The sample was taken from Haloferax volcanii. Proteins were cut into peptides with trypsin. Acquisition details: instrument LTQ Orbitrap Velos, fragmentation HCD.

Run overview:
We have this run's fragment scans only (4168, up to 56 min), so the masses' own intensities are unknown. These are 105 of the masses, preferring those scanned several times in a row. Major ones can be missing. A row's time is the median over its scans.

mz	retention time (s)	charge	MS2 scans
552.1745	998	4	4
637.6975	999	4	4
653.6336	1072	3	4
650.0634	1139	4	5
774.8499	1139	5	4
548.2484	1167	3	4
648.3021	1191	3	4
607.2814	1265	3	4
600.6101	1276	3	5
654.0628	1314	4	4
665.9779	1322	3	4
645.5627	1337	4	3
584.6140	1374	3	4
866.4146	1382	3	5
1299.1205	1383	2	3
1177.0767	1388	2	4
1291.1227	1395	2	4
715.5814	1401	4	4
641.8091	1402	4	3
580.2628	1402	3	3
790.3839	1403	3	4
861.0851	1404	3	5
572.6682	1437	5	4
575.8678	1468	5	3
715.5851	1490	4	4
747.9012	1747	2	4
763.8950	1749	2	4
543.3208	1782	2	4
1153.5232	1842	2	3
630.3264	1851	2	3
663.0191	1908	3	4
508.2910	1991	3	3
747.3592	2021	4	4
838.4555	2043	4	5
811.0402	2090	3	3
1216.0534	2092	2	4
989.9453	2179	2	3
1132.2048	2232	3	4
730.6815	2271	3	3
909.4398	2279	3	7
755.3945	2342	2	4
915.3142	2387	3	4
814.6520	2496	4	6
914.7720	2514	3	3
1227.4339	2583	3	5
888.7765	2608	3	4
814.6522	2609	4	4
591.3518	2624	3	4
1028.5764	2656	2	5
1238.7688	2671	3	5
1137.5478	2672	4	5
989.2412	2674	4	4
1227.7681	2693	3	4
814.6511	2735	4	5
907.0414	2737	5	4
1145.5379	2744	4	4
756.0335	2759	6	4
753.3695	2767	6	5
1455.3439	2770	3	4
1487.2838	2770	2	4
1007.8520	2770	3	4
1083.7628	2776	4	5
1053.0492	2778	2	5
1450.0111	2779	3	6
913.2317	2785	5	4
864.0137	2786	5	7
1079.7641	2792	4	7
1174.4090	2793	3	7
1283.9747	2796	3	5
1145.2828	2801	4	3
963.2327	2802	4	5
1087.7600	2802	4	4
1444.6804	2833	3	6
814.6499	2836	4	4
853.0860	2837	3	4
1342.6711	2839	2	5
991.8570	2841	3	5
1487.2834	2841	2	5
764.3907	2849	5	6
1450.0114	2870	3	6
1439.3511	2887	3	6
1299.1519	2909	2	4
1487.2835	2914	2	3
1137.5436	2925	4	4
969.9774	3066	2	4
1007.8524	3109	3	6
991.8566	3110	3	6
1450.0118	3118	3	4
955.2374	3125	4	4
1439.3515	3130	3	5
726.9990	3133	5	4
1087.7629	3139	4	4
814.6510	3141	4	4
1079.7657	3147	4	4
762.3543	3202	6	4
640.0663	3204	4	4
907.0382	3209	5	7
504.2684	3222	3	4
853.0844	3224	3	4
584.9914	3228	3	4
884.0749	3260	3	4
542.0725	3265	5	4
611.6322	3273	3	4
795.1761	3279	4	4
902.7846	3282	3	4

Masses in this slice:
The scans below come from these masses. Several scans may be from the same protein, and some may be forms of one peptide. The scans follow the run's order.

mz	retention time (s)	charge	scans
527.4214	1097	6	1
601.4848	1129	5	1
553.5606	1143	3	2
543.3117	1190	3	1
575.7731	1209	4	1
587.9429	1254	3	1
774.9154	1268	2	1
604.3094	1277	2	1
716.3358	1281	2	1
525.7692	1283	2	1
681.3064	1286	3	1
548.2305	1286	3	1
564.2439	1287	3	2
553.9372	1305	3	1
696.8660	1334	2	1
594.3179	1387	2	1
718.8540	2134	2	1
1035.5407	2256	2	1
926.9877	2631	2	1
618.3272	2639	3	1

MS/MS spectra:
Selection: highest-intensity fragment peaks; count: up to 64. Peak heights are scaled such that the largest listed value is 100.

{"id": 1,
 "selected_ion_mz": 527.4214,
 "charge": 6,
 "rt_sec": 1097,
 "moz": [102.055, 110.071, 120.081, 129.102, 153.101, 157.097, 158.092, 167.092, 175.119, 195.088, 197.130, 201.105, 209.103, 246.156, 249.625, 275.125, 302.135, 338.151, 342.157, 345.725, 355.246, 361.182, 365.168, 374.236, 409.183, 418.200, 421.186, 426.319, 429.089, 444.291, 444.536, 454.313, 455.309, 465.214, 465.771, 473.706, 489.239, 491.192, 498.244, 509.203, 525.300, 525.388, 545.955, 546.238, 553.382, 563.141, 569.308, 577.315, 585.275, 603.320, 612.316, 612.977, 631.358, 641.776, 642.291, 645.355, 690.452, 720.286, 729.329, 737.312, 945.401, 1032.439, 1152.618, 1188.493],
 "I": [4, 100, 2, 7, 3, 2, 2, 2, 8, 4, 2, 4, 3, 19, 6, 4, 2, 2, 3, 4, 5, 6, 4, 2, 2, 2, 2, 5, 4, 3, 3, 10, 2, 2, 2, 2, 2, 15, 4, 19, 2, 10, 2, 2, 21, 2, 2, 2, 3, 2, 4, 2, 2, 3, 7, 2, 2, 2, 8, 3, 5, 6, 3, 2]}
Fragment matches:
m/z 175.12: y_1 +R
m/z 246.16: y_2 +A
m/z 361.18: y_3 +D
m/z 498.24: y_4 +H
m/z 249.63: y_4^2+
m/z 585.28: y_5 +S
m/z 642.29: y_6 +G
m/z 729.33: y_7 +S
m/z 365.17: y_7^2+
m/z 945.40: y_9 +SE
m/z 1032.44: y_10 +S
m/z 355.25: b_3 +RVV
m/z 454.31: b_4 +V
m/z 553.38: b_5 +V
m/z 690.45: b_6 +H
m/z 345.73: b_6^2+
m/z 374.24: b_7^2+ +G
m/z 1152.62: b_12
m/z 645.36: b_13^2+ +H
m/z 569.31: b_17^3+
m/z 612.32: b_18^3+ +E
m/z 158.09: y_1-NH3
m/z 120.08: b_2-NH3^2+
m/z 465.77: b_10-H2O^2+
m/z 426.32: a_4
m/z 525.39: a_5
m/z 129.10: int. GV-CO
m/z 157.10: int. GV
m/z 167.09: int. HG-CO
m/z 195.09: int. HG
m/z 209.10: int. HA
m/z 275.13: int. HH
m/z 342.16: int. FGH
m/z 409.18: int. HAAE
m/z 102.06: E immonium
m/z 110.07: H immonium
Best hit: RVVVVHGGGSFGHHHAAEHGVSSESGSHDAR - 99%
From: Isopentenyl phosphate kinase (HVO_2762, D4GWT7)

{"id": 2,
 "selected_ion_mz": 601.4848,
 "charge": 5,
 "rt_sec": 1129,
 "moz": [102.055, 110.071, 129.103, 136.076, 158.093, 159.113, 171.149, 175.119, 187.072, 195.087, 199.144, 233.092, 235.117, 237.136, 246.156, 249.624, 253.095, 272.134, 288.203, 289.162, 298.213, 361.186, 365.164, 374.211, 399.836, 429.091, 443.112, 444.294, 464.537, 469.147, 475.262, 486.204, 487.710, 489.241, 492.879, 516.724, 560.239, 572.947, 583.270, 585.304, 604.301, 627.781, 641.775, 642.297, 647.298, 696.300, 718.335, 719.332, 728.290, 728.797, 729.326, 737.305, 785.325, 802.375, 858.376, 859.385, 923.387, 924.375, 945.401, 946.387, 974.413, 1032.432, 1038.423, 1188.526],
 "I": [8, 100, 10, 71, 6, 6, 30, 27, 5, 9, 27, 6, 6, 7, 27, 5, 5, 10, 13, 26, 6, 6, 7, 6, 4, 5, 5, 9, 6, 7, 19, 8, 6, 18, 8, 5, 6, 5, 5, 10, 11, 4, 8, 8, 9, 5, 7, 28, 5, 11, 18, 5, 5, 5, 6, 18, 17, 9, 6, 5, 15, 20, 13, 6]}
Relative to scan 1, this peptide measures about 156.10 Da lighter. Shared peaks include that scan's y_2, y_3, y_4^2+, y_6, y_7, y_7^2+, y_9 and y_10. Shifted by that mass: that scan's b_3 to 199.14 (b_2 here), b_4 to 298.21 (b_3 here).
Fragment matches:
m/z 175.12: y_1 +R
m/z 246.16: y_2 +A
m/z 361.19: y_3 +D
m/z 249.62: y_4^2+ +H
m/z 642.30: y_6 +GS
m/z 729.33: y_7 +S
m/z 365.16: y_7^2+
m/z 858.38: y_8 +E
m/z 945.40: y_9 +S
m/z 1032.43: y_10 +S
m/z 516.72: y_10^2+
m/z 1188.53: y_12 +GV
m/z 199.14: b_2 +VV
m/z 298.21: b_3 +V
m/z 158.09: y_1-NH3
m/z 171.15: a_2
m/z 102.06: E immonium
m/z 110.07: H immonium
Best hit: VVVVHGGGSFGHHHAAEHGVSSESGSHDAR - 90%
From: Isopentenyl phosphate kinase (HVO_2762, D4GWT7)

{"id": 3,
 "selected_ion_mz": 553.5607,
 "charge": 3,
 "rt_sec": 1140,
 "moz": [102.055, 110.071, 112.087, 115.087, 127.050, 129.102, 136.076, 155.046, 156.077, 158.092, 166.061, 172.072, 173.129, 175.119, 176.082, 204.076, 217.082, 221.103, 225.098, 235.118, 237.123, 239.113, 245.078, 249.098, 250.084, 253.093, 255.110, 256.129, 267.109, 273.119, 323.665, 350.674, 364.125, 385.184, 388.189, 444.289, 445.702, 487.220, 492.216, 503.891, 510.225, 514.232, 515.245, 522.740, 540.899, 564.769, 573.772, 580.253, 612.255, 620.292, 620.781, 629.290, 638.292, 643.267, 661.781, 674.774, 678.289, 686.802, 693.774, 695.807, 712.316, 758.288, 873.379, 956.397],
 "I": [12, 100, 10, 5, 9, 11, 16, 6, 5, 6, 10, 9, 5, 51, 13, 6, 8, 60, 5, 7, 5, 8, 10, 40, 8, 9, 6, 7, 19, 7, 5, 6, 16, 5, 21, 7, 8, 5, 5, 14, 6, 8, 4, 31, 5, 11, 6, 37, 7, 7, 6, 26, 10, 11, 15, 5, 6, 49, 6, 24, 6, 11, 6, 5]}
Fragment matches:
m/z 175.12: y_1 +R
m/z 323.67: y_5^2+
m/z 388.19: y_6^2+ +E
m/z 445.70: y_7^2+ +D
m/z 612.26: y_10^2+ +DAM[+15.9949]
m/z 172.07: b_2 +GN
m/z 273.12: b_3 +T
m/z 158.09: y_1-NH3
m/z 580.25: y_10-CH4SO^2+
m/z 155.05: b_2-NH3
m/z 255.11: b_3-H2O
m/z 102.06: E immonium
m/z 112.09: R-NH3 immonium
m/z 136.08: Y immonium
Best hit: GNTYDAM[+15.9949]DEAERDR - 99%
From: DNA gyrase subunit B (gyrB, D4GZ01)

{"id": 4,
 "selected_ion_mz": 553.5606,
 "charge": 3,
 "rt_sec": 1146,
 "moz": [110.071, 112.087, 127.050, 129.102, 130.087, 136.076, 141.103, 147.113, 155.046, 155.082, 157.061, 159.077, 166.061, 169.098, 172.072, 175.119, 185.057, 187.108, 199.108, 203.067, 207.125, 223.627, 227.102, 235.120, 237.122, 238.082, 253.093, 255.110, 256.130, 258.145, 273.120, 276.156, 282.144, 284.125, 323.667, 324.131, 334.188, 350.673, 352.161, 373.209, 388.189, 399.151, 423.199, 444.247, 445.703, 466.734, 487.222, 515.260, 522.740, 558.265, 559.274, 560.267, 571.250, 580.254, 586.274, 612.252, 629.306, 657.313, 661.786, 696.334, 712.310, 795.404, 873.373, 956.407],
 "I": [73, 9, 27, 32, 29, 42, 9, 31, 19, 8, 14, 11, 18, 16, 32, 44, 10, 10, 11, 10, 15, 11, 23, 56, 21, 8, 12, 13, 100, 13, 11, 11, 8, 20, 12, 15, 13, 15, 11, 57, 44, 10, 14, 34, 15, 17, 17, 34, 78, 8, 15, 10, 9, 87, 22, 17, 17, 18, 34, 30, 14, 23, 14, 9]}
The same precursor as scan 3 and at about the same time. Recurring here: that scan's b_2, b_3, y_1, y_5^2+, y_6^2+, y_7^2+ and y_10^2+.
Fragment matches:
m/z 175.12: y_1 +R
m/z 223.63: y_3^2+ +RD
m/z 323.67: y_5^2+ +AE
m/z 388.19: y_6^2+ +E
m/z 445.70: y_7^2+ +D
m/z 612.25: y_10^2+ +DAM[+15.9949]
m/z 172.07: b_2 +GN
m/z 273.12: b_3 +T
m/z 558.27: y_4-NH3
m/z 629.31: y_5-NH3
m/z 873.37: y_7-NH3
m/z 580.25: y_10-CH4SO^2+
m/z 155.05: b_2-NH3
m/z 255.11: b_3-H2O
m/z 112.09: R-NH3 immonium
m/z 136.08: Y immonium
Best hit: GNTYDAM[+15.9949]DEAERDR - 99%
From: DNA gyrase subunit B (gyrB, D4GZ01)

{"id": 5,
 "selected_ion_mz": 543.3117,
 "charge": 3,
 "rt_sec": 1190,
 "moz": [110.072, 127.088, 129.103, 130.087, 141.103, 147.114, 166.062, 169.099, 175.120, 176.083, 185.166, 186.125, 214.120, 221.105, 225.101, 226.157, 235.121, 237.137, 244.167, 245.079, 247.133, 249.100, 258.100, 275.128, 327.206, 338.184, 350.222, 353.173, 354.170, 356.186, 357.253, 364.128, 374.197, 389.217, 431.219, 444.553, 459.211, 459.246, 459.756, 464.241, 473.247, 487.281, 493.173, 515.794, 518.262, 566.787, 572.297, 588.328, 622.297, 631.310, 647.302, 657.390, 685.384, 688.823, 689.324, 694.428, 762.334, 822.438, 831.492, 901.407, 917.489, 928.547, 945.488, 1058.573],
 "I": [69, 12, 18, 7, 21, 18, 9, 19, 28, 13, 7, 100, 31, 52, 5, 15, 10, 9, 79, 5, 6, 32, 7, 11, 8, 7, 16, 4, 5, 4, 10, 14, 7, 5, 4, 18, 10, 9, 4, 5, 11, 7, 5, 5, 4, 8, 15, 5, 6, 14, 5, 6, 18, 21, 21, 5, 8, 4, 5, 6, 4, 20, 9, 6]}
Fragment matches:
m/z 147.11: y_1 +K
m/z 244.17: y_2 +P
m/z 357.25: y_3 +L
m/z 694.43: y_6 +SHI
m/z 831.49: y_7 +H
m/z 928.55: y_8 +P
m/z 214.12: b_2 +NV
m/z 327.21: b_3 +I
m/z 129.10: y_1-H2O
m/z 130.09: y_1-NH3
m/z 226.16: y_2-H2O
m/z 917.49: b_8-NH3
m/z 459.25: b_8-NH3^2+
m/z 186.13: a_2
m/z 338.18: int. SHI
m/z 350.22: int. IVH
m/z 374.20: int. VHH
m/z 459.21: int. HPHS
m/z 487.28: int. IVHH
m/z 572.30: int. PHSHI
m/z 685.38: int. PHSHIL
m/z 110.07: H immonium
Best hit: NVIVHHPHSHILPK - 99%
From: Uncharacterized protein (FQA18_07910, A0A558GBP1)

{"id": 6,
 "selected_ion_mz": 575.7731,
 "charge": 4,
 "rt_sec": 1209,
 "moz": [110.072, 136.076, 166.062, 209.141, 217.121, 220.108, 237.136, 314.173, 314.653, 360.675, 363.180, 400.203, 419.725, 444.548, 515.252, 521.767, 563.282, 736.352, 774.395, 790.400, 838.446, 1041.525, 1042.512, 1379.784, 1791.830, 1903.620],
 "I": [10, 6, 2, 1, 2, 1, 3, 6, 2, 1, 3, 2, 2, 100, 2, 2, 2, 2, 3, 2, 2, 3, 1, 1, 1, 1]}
Fragment matches:
m/z 563.28: y_4
m/z 1041.53: y_8
m/z 237.14: b_2 +VH
m/z 400.20: b_3 +Y
m/z 209.14: a_2
m/z 110.07: H immonium
m/z 136.08: Y immonium
Best hit: VHYVNAGYMSHPMHIHNHR - 60%
From: Multicopper oxidase domain-containing protein (FQA18_08570, A0A558GBA0), if the peptide is right

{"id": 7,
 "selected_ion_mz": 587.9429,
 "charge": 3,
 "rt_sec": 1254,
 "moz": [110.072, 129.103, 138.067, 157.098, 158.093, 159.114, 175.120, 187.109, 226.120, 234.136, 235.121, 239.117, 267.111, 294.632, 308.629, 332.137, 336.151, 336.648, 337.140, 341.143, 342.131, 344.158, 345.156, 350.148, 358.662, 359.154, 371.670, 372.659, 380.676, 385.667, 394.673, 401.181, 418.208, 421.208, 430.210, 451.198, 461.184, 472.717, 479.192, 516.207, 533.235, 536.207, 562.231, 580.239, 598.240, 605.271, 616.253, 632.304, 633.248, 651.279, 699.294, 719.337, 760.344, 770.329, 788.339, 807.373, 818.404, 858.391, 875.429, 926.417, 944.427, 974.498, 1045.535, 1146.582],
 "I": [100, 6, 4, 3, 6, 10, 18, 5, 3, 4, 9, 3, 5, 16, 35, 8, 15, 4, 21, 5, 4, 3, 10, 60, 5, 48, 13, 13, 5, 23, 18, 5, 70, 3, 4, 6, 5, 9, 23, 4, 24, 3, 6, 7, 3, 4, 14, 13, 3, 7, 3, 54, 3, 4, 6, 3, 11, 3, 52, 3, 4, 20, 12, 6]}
Fragment matches:
m/z 175.12: y_1 +R
m/z 418.21: y_4 +GGE
m/z 533.24: y_5 +D
m/z 632.30: y_6 +V
m/z 719.34: y_7 +S
m/z 818.40: y_8 +V
m/z 875.43: y_9 +G
m/z 974.50: y_10 +V
m/z 1045.54: y_11 +A
m/z 1146.58: y_12 +T
m/z 235.12: b_2 +HP
m/z 350.15: b_3 +D
m/z 479.19: b_4 +E
m/z 616.25: b_5 +H
m/z 308.63: b_5^2+
m/z 359.15: b_6^2+ +T
m/z 788.34: b_7 +A
m/z 394.67: b_7^2+
m/z 944.43: b_9 +VG
m/z 472.72: b_9^2+
m/z 158.09: y_1-NH3
m/z 344.16: y_3-NH3
m/z 401.18: y_4-NH3
m/z 516.21: y_5-NH3
m/z 332.14: b_3-H2O
m/z 461.18: b_4-H2O
m/z 598.24: b_5-H2O
m/z 699.29: b_6-H2O
m/z 770.33: b_7-H2O
m/z 385.67: b_7-H2O^2+
m/z 926.42: b_9-H2O
m/z 451.20: a_4
m/z 760.34: a_7
m/z 129.10: int. VG-CO
m/z 157.10: int. VG
m/z 159.11: int. VS-CO
m/z 187.11: int. VS
m/z 239.12: int. HT
m/z 267.11: int. EH
m/z 342.13: int. PDE
m/z 580.24: int. PDEHT
m/z 651.28: int. PDEHTA
m/z 110.07: H immonium
Best hit: HPDEHTAVGVSVDGGER - 99%
From: PQQ-binding-like beta-propeller repeat protein (JK351_02995, A0A8T5BY73)

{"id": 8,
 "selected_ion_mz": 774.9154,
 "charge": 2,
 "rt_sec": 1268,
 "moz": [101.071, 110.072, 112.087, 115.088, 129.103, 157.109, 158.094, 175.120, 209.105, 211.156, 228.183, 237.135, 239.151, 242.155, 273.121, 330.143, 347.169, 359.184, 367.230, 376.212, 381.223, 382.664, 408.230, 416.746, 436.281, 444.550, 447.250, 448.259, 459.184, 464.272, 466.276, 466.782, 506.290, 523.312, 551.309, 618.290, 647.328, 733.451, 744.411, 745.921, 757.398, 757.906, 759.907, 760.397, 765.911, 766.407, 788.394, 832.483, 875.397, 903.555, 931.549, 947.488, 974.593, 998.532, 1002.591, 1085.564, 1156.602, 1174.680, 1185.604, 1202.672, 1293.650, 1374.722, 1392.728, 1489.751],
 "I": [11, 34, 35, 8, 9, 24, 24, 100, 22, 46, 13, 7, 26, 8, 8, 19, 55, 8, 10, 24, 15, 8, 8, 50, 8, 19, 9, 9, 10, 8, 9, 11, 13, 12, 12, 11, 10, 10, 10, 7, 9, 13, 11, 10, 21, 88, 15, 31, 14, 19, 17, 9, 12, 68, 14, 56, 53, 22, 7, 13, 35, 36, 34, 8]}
Fragment matches:
m/z 175.12: y_1 +R
m/z 347.17: y_3 +GD
m/z 618.29: y_6 +AAE
m/z 359.18: y_7^2+ +V
m/z 788.39: y_8 +A
m/z 998.53: y_10 +PI
m/z 1085.56: y_11 +S
m/z 1156.60: y_12 +A
m/z 1293.65: y_13 +H
m/z 647.33: y_13^2+
m/z 1392.73: y_14 +V
m/z 464.27: b_4
m/z 551.31: b_5 +S
m/z 381.22: b_7^2+ +PI
m/z 832.48: b_8 +A
m/z 416.75: b_8^2+
m/z 931.55: b_9 +V
m/z 466.28: b_9^2+
m/z 1002.59: b_10 +A
m/z 1202.67: b_12 +AE
m/z 1374.72: b_14 +GD
m/z 157.11: y_1-H2O
m/z 158.09: y_1-NH3
m/z 273.12: y_2-NH3
m/z 330.14: y_3-NH3
m/z 459.18: y_4-NH3
m/z 239.15: b_2-NH3
m/z 376.21: b_3-NH3
m/z 447.25: b_4-NH3
m/z 744.41: b_7-NH3
m/z 408.23: b_8-NH3^2+
m/z 228.18: a_2
m/z 436.28: a_4
m/z 523.31: a_5
m/z 903.56: a_9
m/z 974.59: a_10
m/z 1174.68: a_12
m/z 765.91: parent-H2O^2+
m/z 766.41: parent-NH3^2+
m/z 209.11: int. HA
m/z 237.14: int. VH
m/z 110.07: H immonium
m/z 112.09: R-NH3 immonium
Best hit: RVHASPIAVAAEGDR - 99%
From: PQQ-binding-like beta-propeller repeat protein (JK351_02995, A0A8T5BY73)

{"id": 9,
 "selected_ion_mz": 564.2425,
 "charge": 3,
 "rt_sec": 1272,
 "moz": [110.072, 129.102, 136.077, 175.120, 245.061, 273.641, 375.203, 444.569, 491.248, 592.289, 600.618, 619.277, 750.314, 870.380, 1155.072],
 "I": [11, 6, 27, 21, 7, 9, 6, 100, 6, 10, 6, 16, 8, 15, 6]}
Fragment matches:
m/z 175.12: y_1 +R
m/z 375.20: y_3 +AE
m/z 619.28: y_5 +DE
m/z 750.31: y_6 +M
m/z 592.29: b_5
m/z 870.38: b_7 +YD
m/z 136.08: Y immonium
Best hit: YRGNTYDAMDEAER - 90%
From: DNA gyrase subunit B (gyrB, D4GZ01)

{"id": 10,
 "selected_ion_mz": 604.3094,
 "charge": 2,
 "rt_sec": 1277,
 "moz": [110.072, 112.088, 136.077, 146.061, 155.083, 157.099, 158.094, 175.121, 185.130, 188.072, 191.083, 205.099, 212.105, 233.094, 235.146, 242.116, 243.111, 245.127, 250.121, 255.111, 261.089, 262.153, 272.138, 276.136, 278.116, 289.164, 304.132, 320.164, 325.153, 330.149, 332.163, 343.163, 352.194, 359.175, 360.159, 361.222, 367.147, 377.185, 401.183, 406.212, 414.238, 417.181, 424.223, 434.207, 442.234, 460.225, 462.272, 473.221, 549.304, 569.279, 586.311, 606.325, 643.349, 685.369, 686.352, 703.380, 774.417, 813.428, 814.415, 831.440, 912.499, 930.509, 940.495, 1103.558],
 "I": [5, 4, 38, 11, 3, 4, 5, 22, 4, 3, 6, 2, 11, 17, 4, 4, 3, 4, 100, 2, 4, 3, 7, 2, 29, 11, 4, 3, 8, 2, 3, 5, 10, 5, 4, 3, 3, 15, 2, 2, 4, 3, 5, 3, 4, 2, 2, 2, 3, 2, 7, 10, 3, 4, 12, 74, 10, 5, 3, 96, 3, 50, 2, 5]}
Fragment matches:
m/z 175.12: y_1 +R
m/z 262.15: y_2 +S
m/z 361.22: y_3 +V
m/z 462.27: y_4 +T
m/z 549.30: y_5 +S
m/z 606.33: y_6 +G
m/z 703.38: y_7 +P
m/z 352.19: y_7^2+
m/z 774.42: y_8 +A
m/z 831.44: y_9 +G
m/z 930.51: y_10 +V
m/z 278.12: b_2 +NY
m/z 377.19: b_3 +V
m/z 434.21: b_4 +G
m/z 158.09: y_1-NH3
m/z 245.13: y_2-NH3
m/z 685.37: y_7-H2O
m/z 686.35: y_7-NH3
m/z 813.43: y_9-H2O
m/z 814.42: y_9-NH3
m/z 912.50: y_10-H2O
m/z 261.09: b_2-NH3
m/z 359.18: b_3-H2O
m/z 360.16: b_3-NH3
m/z 417.18: b_4-NH3
m/z 250.12: a_2
m/z 406.21: a_4
m/z 155.08: int. PG
m/z 157.10: int. VG
m/z 242.12: int. PGS
m/z 320.16: int. YVG
m/z 343.16: int. PGST
m/z 442.23: int. PGSTV
m/z 112.09: R-NH3 immonium
m/z 136.08: Y immonium
Best hit: NYVGAPGSTVSR - 99%
From: Multicopper oxidase domain-containing protein (FQA18_08570, A0A558GBA0)

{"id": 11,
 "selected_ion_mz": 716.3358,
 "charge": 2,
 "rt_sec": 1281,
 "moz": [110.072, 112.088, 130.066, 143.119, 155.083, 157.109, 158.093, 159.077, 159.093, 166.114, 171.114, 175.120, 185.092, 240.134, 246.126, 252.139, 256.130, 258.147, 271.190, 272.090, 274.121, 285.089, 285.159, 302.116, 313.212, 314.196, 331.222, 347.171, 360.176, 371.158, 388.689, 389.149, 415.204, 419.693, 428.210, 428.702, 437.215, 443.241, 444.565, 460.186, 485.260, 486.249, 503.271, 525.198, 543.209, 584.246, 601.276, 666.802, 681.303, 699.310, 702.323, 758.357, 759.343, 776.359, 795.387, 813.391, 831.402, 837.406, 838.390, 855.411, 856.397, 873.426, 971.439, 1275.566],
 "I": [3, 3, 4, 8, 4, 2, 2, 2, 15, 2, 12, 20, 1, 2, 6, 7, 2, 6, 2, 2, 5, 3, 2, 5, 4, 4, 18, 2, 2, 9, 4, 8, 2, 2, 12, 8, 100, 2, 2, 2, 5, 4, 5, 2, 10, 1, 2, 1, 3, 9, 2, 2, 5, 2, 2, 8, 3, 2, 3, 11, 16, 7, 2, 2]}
Fragment matches:
m/z 175.12: y_1 +R
m/z 331.22: y_2 +R
m/z 503.27: y_4 +GD
m/z 360.18: y_6^2+ +TD
m/z 388.69: y_7^2+ +G
m/z 873.43: y_8 +P
m/z 437.22: y_8^2+
m/z 666.80: y_12^2+
m/z 171.11: b_2 +VA
m/z 258.15: b_3 +S
m/z 157.11: y_1-H2O
m/z 158.09: y_1-NH3
m/z 313.21: y_2-H2O
m/z 314.20: y_2-NH3
m/z 485.26: y_4-H2O
m/z 486.25: y_4-NH3
m/z 601.28: y_5-NH3
m/z 702.32: y_6-NH3
m/z 758.36: y_7-H2O
m/z 759.34: y_7-NH3
m/z 855.41: y_8-H2O
m/z 856.40: y_8-NH3
m/z 428.21: y_8-H2O^2+
m/z 428.70: y_8-NH3^2+
m/z 240.13: b_3-H2O
m/z 143.12: a_2
m/z 155.08: int. PG
m/z 159.08: int. AS
m/z 246.13: int. SW-CO
m/z 256.13: int. PGT
m/z 274.12: int. SW
m/z 302.12: int. WD
m/z 371.16: int. DPGT
m/z 389.15: int. SWD
m/z 460.19: int. ASWD
m/z 543.21: int. PGTDGD
m/z 112.09: R-NH3 immonium
m/z 159.09: W immonium
Best hit: VASWDPGTDGDRR - 99%
From: PQQ-binding-like beta-propeller repeat protein (JK351_02995, A0A8T5BY73)

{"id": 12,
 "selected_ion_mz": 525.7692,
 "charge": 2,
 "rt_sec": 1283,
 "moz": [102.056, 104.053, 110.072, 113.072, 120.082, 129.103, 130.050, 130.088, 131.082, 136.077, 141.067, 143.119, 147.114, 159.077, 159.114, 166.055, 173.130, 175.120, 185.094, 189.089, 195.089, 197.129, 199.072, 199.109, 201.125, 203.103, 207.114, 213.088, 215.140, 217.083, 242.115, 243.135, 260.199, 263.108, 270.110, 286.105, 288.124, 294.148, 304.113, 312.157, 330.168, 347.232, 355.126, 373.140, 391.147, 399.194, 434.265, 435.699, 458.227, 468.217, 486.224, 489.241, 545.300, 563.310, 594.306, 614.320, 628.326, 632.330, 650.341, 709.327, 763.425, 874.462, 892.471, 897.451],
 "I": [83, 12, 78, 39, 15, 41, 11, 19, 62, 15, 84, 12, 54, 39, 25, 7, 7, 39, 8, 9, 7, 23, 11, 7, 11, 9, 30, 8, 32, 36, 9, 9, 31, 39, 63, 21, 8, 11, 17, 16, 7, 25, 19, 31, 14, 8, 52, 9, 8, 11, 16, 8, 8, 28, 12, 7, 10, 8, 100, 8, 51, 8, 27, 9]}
Fragment matches:
m/z 147.11: y_1 +K
m/z 260.20: y_2 +I
m/z 347.23: y_3 +S
m/z 434.27: y_4 +S
m/z 563.31: y_5 +E
m/z 650.34: y_6 +S
m/z 763.43: y_7 +L
m/z 892.47: y_8 +E
m/z 159.08: b_2 +GT
m/z 288.12: b_3 +E
m/z 129.10: y_1-H2O
m/z 130.09: y_1-NH3
m/z 545.30: y_5-H2O
m/z 632.33: y_6-H2O
m/z 874.46: y_8-H2O
m/z 141.07: b_2-H2O
m/z 270.11: b_3-H2O
m/z 131.08: a_2
m/z 173.13: int. LS-CO
m/z 189.09: int. SE-CO
m/z 199.07: int. SE-H2O
m/z 201.13: int. LS
m/z 215.14: int. EL-CO
m/z 217.08: int. SE
m/z 243.14: int. EL
m/z 312.16: int. ELS-H2O
m/z 330.17: int. ELS
m/z 391.15: int. SESS
m/z 102.06: E immonium
Best hit: GTELSESSIK - 99%
From: Tyrosine-type recombinase/integrase (FQA18_11365, A0A558G9V3)

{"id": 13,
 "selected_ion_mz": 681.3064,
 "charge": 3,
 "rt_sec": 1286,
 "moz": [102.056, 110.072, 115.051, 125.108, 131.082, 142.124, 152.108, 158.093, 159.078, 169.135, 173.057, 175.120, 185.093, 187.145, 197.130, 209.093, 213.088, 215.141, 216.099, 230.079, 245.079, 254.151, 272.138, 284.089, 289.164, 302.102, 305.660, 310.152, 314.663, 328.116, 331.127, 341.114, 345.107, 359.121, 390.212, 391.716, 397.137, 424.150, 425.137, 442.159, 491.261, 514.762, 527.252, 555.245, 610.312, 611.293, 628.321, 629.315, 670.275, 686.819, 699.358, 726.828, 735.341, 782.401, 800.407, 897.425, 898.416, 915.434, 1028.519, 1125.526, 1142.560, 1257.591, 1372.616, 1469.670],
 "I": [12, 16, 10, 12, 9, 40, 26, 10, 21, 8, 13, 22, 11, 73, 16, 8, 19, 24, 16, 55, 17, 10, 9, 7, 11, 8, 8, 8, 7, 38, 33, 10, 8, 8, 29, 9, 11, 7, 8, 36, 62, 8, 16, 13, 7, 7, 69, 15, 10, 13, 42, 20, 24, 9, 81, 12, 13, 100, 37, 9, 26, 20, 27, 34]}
Fragment matches:
m/z 175.12: y_1 +R
m/z 289.16: y_2 +N
m/z 390.21: y_3 +T
m/z 491.26: y_4 +T
m/z 628.32: y_5 +H
m/z 314.66: y_5^2+
m/z 699.36: y_6 +A
m/z 800.41: y_7 +T
m/z 915.43: y_8 +D
m/z 1028.52: y_9 +L
m/z 514.76: y_9^2+
m/z 1142.56: y_10 +N
m/z 1257.59: y_11 +D
m/z 1372.62: y_12 +D
m/z 686.82: y_12^2+
m/z 1469.67: y_13 +P
m/z 735.34: y_13^2+
m/z 215.14: b_2 +LT
m/z 158.09: y_1-NH3
m/z 272.14: y_2-NH3
m/z 610.31: y_5-H2O
m/z 611.29: y_5-NH3
m/z 305.66: y_5-H2O^2+
m/z 782.40: y_7-H2O
m/z 897.43: y_8-H2O
m/z 1125.53: y_10-NH3
m/z 726.83: y_13-NH3^2+
m/z 197.13: b_2-H2O
m/z 254.15: b_3-H2O
m/z 555.25: b_6-H2O
m/z 187.15: a_2
m/z 115.05: int. GG
m/z 131.08: int. TG-CO
m/z 159.08: int. TG
m/z 173.06: int. GD
m/z 185.09: int. PD-CO
m/z 213.09: int. PD
m/z 216.10: int. TN
m/z 230.08: int. DN
m/z 245.08: int. DE
m/z 284.09: int. GDE-H2O
m/z 302.10: int. GDE
m/z 310.15: int. TAH
m/z 328.12: int. PDD
m/z 331.13: int. TGGD
m/z 345.11: int. DDN
m/z 359.12: int. GGDE
m/z 442.16: int. PDDN
m/z 670.28: int. PDDNLD
m/z 102.06: E immonium
m/z 110.07: H immonium
Best hit: LTGGDEPDDNLDTAHTTNR - 99%
From: Tubulin-like protein CetZ1 (cetZ1, D4GVD7)

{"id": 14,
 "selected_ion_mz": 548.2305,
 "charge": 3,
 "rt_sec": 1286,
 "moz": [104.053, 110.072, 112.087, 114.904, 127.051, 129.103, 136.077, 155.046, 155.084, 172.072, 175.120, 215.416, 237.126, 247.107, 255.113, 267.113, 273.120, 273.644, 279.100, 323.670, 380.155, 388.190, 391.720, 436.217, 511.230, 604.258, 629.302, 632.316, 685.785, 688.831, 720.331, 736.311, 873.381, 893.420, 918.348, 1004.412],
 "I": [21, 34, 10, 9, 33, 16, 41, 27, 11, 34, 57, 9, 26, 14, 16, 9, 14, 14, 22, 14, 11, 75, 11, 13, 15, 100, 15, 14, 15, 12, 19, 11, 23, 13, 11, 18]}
Compared with scan 4, this peptide measures about 15.99 Da lighter. Recurring here: that scan's b_2, b_3, y_1, y_5^2+ and y_6^2+. Moved by the same mass, divided by the ion's charge: scan 4's y_10^2+ to 604.26.
Fragment matches:
m/z 175.12: y_1 +R
m/z 323.67: y_5^2+
m/z 388.19: y_6^2+ +E
m/z 511.23: y_8^2+ +MD
m/z 604.26: y_10^2+ +DA
m/z 685.79: y_11^2+ +Y
m/z 736.31: y_12^2+ +T
m/z 172.07: b_2 +GN
m/z 273.12: b_3 +T
m/z 629.30: y_5-NH3
m/z 873.38: y_7-NH3
m/z 1004.41: y_8-NH3
m/z 155.05: b_2-NH3
m/z 255.11: b_3-H2O
m/z 279.10: int. YD
m/z 104.05: M immonium
m/z 112.09: R-NH3 immonium
m/z 136.08: Y immonium
Best hit: GNTYDAMDEAERDR - 99%
From: DNA gyrase subunit B (gyrB, D4GZ01)

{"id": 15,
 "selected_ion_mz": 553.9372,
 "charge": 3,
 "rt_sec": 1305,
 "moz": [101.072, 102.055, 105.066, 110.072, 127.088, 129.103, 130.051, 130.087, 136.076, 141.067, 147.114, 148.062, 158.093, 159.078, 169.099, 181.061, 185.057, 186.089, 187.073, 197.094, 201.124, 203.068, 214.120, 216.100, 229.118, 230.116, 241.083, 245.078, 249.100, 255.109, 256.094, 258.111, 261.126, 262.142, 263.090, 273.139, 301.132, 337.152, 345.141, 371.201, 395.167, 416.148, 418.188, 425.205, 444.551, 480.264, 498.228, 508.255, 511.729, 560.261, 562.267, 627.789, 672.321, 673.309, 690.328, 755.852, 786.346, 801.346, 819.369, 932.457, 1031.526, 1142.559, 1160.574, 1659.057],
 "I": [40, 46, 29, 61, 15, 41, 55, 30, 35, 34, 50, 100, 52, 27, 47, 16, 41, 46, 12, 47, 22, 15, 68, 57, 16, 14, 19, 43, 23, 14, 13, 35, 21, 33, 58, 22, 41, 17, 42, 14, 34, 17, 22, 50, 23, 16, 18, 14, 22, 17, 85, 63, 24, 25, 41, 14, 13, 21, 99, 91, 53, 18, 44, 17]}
Fragment matches:
m/z 147.11: y_1 +K
m/z 262.14: y_2 +D
m/z 425.21: y_3 +Y
m/z 562.27: y_4 +H
m/z 690.33: y_5 +Q
m/z 819.37: y_6 +E
m/z 932.46: y_7 +I
m/z 1031.53: y_8 +V
m/z 1160.57: y_9 +E
m/z 214.12: b_2 +VN
m/z 129.10: y_1-H2O
m/z 130.09: y_1-NH3
m/z 672.32: y_5-H2O
m/z 337.15: y_5-NH3^2+
m/z 1142.56: y_9-H2O
m/z 197.09: b_2-NH3
m/z 345.14: int. SQE
m/z 395.17: int. EQH
m/z 508.26: int. IEQH
m/z 101.07: Q immonium
m/z 102.06: E immonium
m/z 110.07: H immonium
m/z 136.08: Y immonium
Best hit: VNASQEVIEQHYDK - 99%
From: Tyrosine-type recombinase/integrase (FQA18_11365, A0A558G9V3)

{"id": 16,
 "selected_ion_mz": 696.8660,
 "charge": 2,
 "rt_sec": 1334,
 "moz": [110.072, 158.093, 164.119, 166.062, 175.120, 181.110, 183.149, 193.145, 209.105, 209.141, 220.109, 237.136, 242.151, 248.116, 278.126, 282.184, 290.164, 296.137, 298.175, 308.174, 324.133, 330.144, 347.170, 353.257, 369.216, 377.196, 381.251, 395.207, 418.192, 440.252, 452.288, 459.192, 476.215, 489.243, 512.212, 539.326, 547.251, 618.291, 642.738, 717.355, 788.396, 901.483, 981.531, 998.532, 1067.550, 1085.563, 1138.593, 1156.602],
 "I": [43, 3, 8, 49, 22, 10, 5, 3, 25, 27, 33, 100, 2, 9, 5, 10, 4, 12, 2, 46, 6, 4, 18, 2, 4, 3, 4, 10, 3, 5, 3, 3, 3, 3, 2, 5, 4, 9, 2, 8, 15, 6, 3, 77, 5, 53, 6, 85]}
Against scan 8, the neutral mass is about 156.10 Da lighter. Recurring here: scan 8's y_1, y_3, y_6, y_8, y_10, y_11 and y_12. Shifted by that mass: that scan's b_4 to 308.17 (b_3 here), b_5 to 395.21 (b_4 here).
Fragment matches:
m/z 175.12: y_1 +R
m/z 347.17: y_3 +GD
m/z 476.22: y_4 +E
m/z 547.25: y_5 +A
m/z 618.29: y_6 +A
m/z 717.36: y_7 +V
m/z 788.40: y_8 +A
m/z 901.48: y_9 +I
m/z 998.53: y_10 +P
m/z 1085.56: y_11 +S
m/z 1156.60: y_12 +A
m/z 237.14: b_2 +VH
m/z 308.17: b_3 +A
m/z 395.21: b_4 +S
m/z 158.09: y_1-NH3
m/z 330.14: y_3-NH3
m/z 459.19: y_4-NH3
m/z 1067.55: y_11-H2O
m/z 1138.59: y_12-H2O
m/z 290.16: b_3-H2O
m/z 377.20: b_4-H2O
m/z 209.14: a_2
m/z 181.11: int. HA-CO
m/z 209.11: int. HA
m/z 242.15: int. AVA
m/z 278.13: int. HAS-H2O
m/z 282.18: int. PIA
m/z 296.14: int. HAS
m/z 369.22: int. ASPI
m/z 381.25: int. PIAV
m/z 452.29: int. PIAVA
m/z 110.07: H immonium
Best hit: VHASPIAVAAEGDR - 99%
From: PQQ-binding-like beta-propeller repeat protein (JK351_02995, A0A8T5BY73)

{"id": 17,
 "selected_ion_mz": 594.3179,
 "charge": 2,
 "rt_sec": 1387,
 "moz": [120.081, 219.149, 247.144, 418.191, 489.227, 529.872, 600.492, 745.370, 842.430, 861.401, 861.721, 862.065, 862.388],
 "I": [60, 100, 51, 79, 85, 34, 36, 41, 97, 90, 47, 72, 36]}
Fragment matches:
m/z 745.37: y_6
m/z 842.43: y_7 +P
m/z 247.14: b_2 +VF
m/z 219.15: a_2
m/z 120.08: F immonium
Best hit: VFVPSAQHFR - 90%
From: PQQ-binding-like beta-propeller repeat protein (JK351_02995, A0A8T5BY73)

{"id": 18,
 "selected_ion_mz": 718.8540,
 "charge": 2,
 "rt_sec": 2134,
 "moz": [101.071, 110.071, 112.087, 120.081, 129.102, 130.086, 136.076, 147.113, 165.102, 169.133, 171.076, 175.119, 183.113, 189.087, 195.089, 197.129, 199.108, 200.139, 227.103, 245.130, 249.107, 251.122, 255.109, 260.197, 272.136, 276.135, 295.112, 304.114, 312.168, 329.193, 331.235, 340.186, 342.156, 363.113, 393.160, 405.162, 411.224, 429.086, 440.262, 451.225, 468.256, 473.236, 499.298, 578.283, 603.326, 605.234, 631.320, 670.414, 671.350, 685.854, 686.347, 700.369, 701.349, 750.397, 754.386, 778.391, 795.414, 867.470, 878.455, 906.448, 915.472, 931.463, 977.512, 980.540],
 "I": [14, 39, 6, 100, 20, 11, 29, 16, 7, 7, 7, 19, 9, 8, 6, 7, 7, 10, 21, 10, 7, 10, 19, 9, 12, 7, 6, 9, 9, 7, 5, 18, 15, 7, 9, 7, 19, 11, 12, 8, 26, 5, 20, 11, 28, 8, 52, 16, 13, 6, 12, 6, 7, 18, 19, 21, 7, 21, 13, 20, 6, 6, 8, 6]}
Fragment matches:
m/z 175.12: y_1 +R
m/z 329.19: y_3 +GP
m/z 499.30: y_5 +AV
m/z 671.35: y_7 +GD
m/z 931.46: y_9 +LM[+15.9949]
m/z 393.16: b_3 +MFN
m/z 312.17: y_3-NH3
m/z 754.39: y_8-CH4SO
m/z 867.47: y_9-CH4SO
m/z 251.12: a_2
m/z 112.09: R-NH3 immonium
m/z 120.08: F immonium
Best hit: MFNILM[+15.9949]GDAVGPR - 75%; else M[+15.9949]FNILMGDAVGPR - 25%
From: DNA gyrase subunit B (gyrB, D4GZ01)

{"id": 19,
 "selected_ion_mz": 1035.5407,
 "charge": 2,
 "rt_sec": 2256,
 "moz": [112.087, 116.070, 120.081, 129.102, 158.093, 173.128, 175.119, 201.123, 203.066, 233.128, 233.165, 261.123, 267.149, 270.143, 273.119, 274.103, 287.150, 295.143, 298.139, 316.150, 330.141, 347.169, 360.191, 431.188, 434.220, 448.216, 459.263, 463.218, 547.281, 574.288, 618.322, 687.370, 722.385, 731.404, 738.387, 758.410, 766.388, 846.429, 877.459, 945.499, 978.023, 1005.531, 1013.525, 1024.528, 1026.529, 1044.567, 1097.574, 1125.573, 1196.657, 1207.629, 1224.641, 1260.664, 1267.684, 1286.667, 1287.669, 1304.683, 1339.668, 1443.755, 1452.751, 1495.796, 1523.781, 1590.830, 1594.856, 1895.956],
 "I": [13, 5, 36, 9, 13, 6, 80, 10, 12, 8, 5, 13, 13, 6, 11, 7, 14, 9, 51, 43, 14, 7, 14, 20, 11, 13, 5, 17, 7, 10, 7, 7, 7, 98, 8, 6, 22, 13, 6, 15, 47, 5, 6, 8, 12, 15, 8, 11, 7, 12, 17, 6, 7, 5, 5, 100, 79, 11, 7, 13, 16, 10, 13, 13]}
Fragment matches:
m/z 175.12: y_1 +R
m/z 347.17: y_3 +GD
m/z 448.22: y_4 +T
m/z 547.28: y_5 +V
m/z 618.32: y_6 +A
m/z 731.40: y_7 +L
m/z 846.43: y_8 +D
m/z 945.50: y_9 +V
m/z 1044.57: y_10 +V
m/z 1207.63: y_11 +Y
m/z 1304.68: y_12 +P
m/z 978.02: y_17^2+
m/z 203.07: b_2 +DS
m/z 316.15: b_3 +L
m/z 463.22: b_4 +F
m/z 766.39: b_6 +FR
m/z 1125.57: b_9 +PYV
m/z 1224.64: b_10 +V
m/z 1339.67: b_11 +D
m/z 1452.75: b_12 +L
m/z 1523.78: b_13 +A
m/z 1895.96: b_17
m/z 158.09: y_1-NH3
m/z 273.12: y_2-NH3
m/z 330.14: y_3-NH3
m/z 431.19: y_4-NH3
m/z 1286.67: y_12-H2O
m/z 1287.67: y_12-NH3
m/z 1443.76: y_13-NH3
m/z 722.39: y_13-NH3^2+
m/z 1590.83: y_14-NH3
m/z 298.14: b_3-H2O
m/z 1097.57: a_9
m/z 1495.80: a_13
m/z 1026.53: parent-H2O^2+
m/z 173.13: int. SL-CO
m/z 201.12: int. SL
m/z 233.13: int. PY-CO
m/z 261.12: int. PY
m/z 267.15: int. FF-CO
m/z 274.10: int. TGD
m/z 295.14: int. FF
m/z 360.19: int. PYV
m/z 459.26: int. PYVV
m/z 574.29: int. PYVVD
m/z 687.37: int. PYVVDL
m/z 112.09: R-NH3 immonium
m/z 120.08: F immonium
Best hit: DSLFFRPYVVDLAVTGDR - 99%
From: PQQ-binding-like beta-propeller repeat protein (JK351_02995, A0A8T5BY73)

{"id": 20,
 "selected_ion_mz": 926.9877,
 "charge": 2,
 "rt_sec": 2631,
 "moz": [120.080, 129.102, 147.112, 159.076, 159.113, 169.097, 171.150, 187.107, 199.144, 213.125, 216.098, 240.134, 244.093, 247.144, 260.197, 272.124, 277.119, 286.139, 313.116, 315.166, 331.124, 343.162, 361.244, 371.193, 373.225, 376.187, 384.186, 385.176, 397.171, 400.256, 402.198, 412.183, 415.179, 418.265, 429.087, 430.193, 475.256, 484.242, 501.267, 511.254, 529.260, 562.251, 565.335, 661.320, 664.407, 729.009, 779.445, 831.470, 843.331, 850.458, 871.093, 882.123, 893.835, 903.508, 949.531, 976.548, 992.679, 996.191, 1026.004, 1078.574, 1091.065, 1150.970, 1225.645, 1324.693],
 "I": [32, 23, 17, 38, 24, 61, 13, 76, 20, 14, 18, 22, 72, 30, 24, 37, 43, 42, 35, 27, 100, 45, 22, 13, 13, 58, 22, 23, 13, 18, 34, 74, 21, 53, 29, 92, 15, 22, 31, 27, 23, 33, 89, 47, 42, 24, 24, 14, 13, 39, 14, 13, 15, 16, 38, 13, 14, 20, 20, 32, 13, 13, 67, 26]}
Fragment matches:
m/z 147.11: y_1 +K
m/z 260.20: y_2 +L
m/z 361.24: y_3 +T
m/z 418.27: y_4 +G
m/z 565.34: y_5 +F
m/z 664.41: y_6 +V
m/z 850.46: y_8 +AD
m/z 949.53: y_9 +V
m/z 1078.57: y_10 +E
m/z 1225.65: y_11 +F
m/z 187.11: b_2 +VS
m/z 315.17: b_4 +AG
m/z 430.19: b_5 +D
m/z 529.26: b_6 +V
m/z 129.10: y_1-H2O
m/z 400.26: y_4-H2O
m/z 169.10: b_2-H2O
m/z 240.13: b_3-H2O
m/z 412.18: b_5-H2O
m/z 511.25: b_6-H2O
m/z 159.11: a_2
m/z 402.20: a_5
m/z 501.27: a_6
m/z 159.08: int. SA
m/z 171.15: int. VV-CO
m/z 199.14: int. VV
m/z 216.10: int. SAG
m/z 244.09: int. AGD
m/z 247.14: int. VF
m/z 272.12: int. GDV
m/z 277.12: int. FE
m/z 286.14: int. VAD
m/z 331.12: int. SAGD
m/z 343.16: int. AGDV
m/z 371.19: int. GDVV
m/z 376.19: int. VFE
m/z 415.18: int. EVAD
m/z 475.26: int. VVFE
m/z 120.08: F immonium
Best hit: VSAGDVVFEVADVFGTLK - 99%
From: Succinylglutamate desuccinylase/aspartoacylase family protein (JK351_07205, A0A8T5CKY7)

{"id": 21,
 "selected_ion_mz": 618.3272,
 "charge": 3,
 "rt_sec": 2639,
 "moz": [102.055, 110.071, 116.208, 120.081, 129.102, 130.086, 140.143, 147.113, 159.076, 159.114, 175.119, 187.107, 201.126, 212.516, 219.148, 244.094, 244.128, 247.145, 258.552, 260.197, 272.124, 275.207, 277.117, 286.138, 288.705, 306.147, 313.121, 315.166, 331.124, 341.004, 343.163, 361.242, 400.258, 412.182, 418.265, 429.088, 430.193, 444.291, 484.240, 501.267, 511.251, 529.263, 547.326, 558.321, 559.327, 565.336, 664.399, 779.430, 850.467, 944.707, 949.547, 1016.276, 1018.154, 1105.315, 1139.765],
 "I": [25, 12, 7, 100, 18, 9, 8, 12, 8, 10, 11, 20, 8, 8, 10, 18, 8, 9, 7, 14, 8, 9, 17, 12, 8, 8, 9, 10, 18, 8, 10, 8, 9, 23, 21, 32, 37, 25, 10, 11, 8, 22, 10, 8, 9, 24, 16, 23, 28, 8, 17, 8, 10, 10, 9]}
The same neutral mass as scan 20, at another charge and at about the same time. The peaks in common include that scan's b_6, y_1, y_2, y_3, y_4, y_5, y_6 and y_8.
Fragment matches:
m/z 147.11: y_1 +K
m/z 260.20: y_2 +L
m/z 361.24: y_3 +T
m/z 418.27: y_4 +G
m/z 565.34: y_5 +F
m/z 664.40: y_6 +V
m/z 779.43: y_7 +D
m/z 850.47: y_8 +A
m/z 187.11: b_2 +VS
m/z 315.17: b_4 +AG
m/z 430.19: b_5 +D
m/z 529.26: b_6 +V
m/z 129.10: y_1-H2O
m/z 130.09: y_1-NH3
m/z 400.26: y_4-H2O
m/z 201.13: y_4-NH3^2+
m/z 547.33: y_5-H2O
m/z 412.18: b_5-H2O
m/z 511.25: b_6-H2O
m/z 159.11: a_2
m/z 501.27: a_6
m/z 159.08: int. SA
m/z 219.15: int. VF-CO
m/z 244.09: int. AGD
m/z 247.15: int. VF
m/z 272.12: int. GDV
m/z 277.12: int. FE
m/z 286.14: int. VAD
m/z 306.15: int. FGT
m/z 331.12: int. SAGD
m/z 343.16: int. AGDV
m/z 102.06: E immonium
m/z 120.08: F immonium
Best hit: VSAGDVVFEVADVFGTLK - 99%
From: Succinylglutamate desuccinylase/aspartoacylase family protein (JK351_07205, A0A8T5CKY7)

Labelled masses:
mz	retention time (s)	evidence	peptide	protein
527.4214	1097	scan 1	RVVVVHGGGSFGHHHAAEHGVSSESGSHDAR	HVO_2762
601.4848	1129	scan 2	VVVVHGGGSFGHHHAAEHGVSSESGSHDAR	HVO_2762
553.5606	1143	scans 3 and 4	GNTYDAM[+15.9949]DEAERDR	gyrB
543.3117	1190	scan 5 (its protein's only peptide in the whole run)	NVIVHHPHSHILPK	Uncharacterized protein (A0A558GBP1) (rests on one peptide)
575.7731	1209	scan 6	VHYVNAGYMSHPMHIHNHR (uncertain)	Multicopper oxidase domain-containing protein (A0A558GBA0), if the peptide is right
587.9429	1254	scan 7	HPDEHTAVGVSVDGGER	PQQ-binding-like beta-propeller repeat protein (A0A8T5BY73)
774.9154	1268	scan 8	RVHASPIAVAAEGDR	PQQ-binding-like beta-propeller repeat protein (A0A8T5BY73)
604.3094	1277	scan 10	NYVGAPGSTVSR	Multicopper oxidase domain-containing protein (A0A558GBA0)
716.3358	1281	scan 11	VASWDPGTDGDRR	PQQ-binding-like beta-propeller repeat protein (A0A8T5BY73)
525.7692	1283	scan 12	GTELSESSIK	Tyrosine-type recombinase/integrase (A0A558G9V3)
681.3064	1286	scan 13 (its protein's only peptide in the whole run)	LTGGDEPDDNLDTAHTTNR	cetZ1 (rests on one peptide)
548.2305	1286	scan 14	GNTYDAMDEAERDR	gyrB
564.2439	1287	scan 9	YRGNTYDAMDEAER	gyrB
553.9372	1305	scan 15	VNASQEVIEQHYDK	Tyrosine-type recombinase/integrase (A0A558G9V3)
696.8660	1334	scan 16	VHASPIAVAAEGDR	PQQ-binding-like beta-propeller repeat protein (A0A8T5BY73)
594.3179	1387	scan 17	VFVPSAQHFR	PQQ-binding-like beta-propeller repeat protein (A0A8T5BY73)
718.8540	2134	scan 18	MFNILM[+15.9949]GDAVGPR (site uncertain)	gyrB
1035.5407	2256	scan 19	DSLFFRPYVVDLAVTGDR	PQQ-binding-like beta-propeller repeat protein (A0A8T5BY73)
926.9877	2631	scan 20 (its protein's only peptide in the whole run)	VSAGDVVFEVADVFGTLK	Succinylglutamate desuccinylase/aspartoacylase family protein (A0A8T5CKY7) (rests on one peptide)
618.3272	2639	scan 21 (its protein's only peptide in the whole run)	VSAGDVVFEVADVFGTLK	Succinylglutamate desuccinylase/aspartoacylase family protein (A0A8T5CKY7) (rests on one peptide)

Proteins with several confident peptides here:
- Scans 1 and 2: 2 peptides of Isopentenyl phosphate kinase (HVO_2762, D4GWT7). These scans cover residues 42-72 of its 248 residues.
- Scans 3, 4, 9, 14 and 18: 3 peptides of DNA gyrase subunit B (gyrB, D4GZ01). These scans cover residues 543-558 and 611-623 of its 639 residues.
- Scans 7, 8, 11, 16, 17 and 19: 6 peptides of PQQ-binding-like beta-propeller repeat protein (JK351_02995, A0A8T5BY73). These scans cover residues 117-134, 169-183, 210-222, 302-318 and 338-347 of its 412 residues.
- Scans 12 and 15: 2 peptides of Tyrosine-type recombinase/integrase (FQA18_11365, A0A558G9V3). These scans cover residues 21-30 and 309-322 of its 343 residues.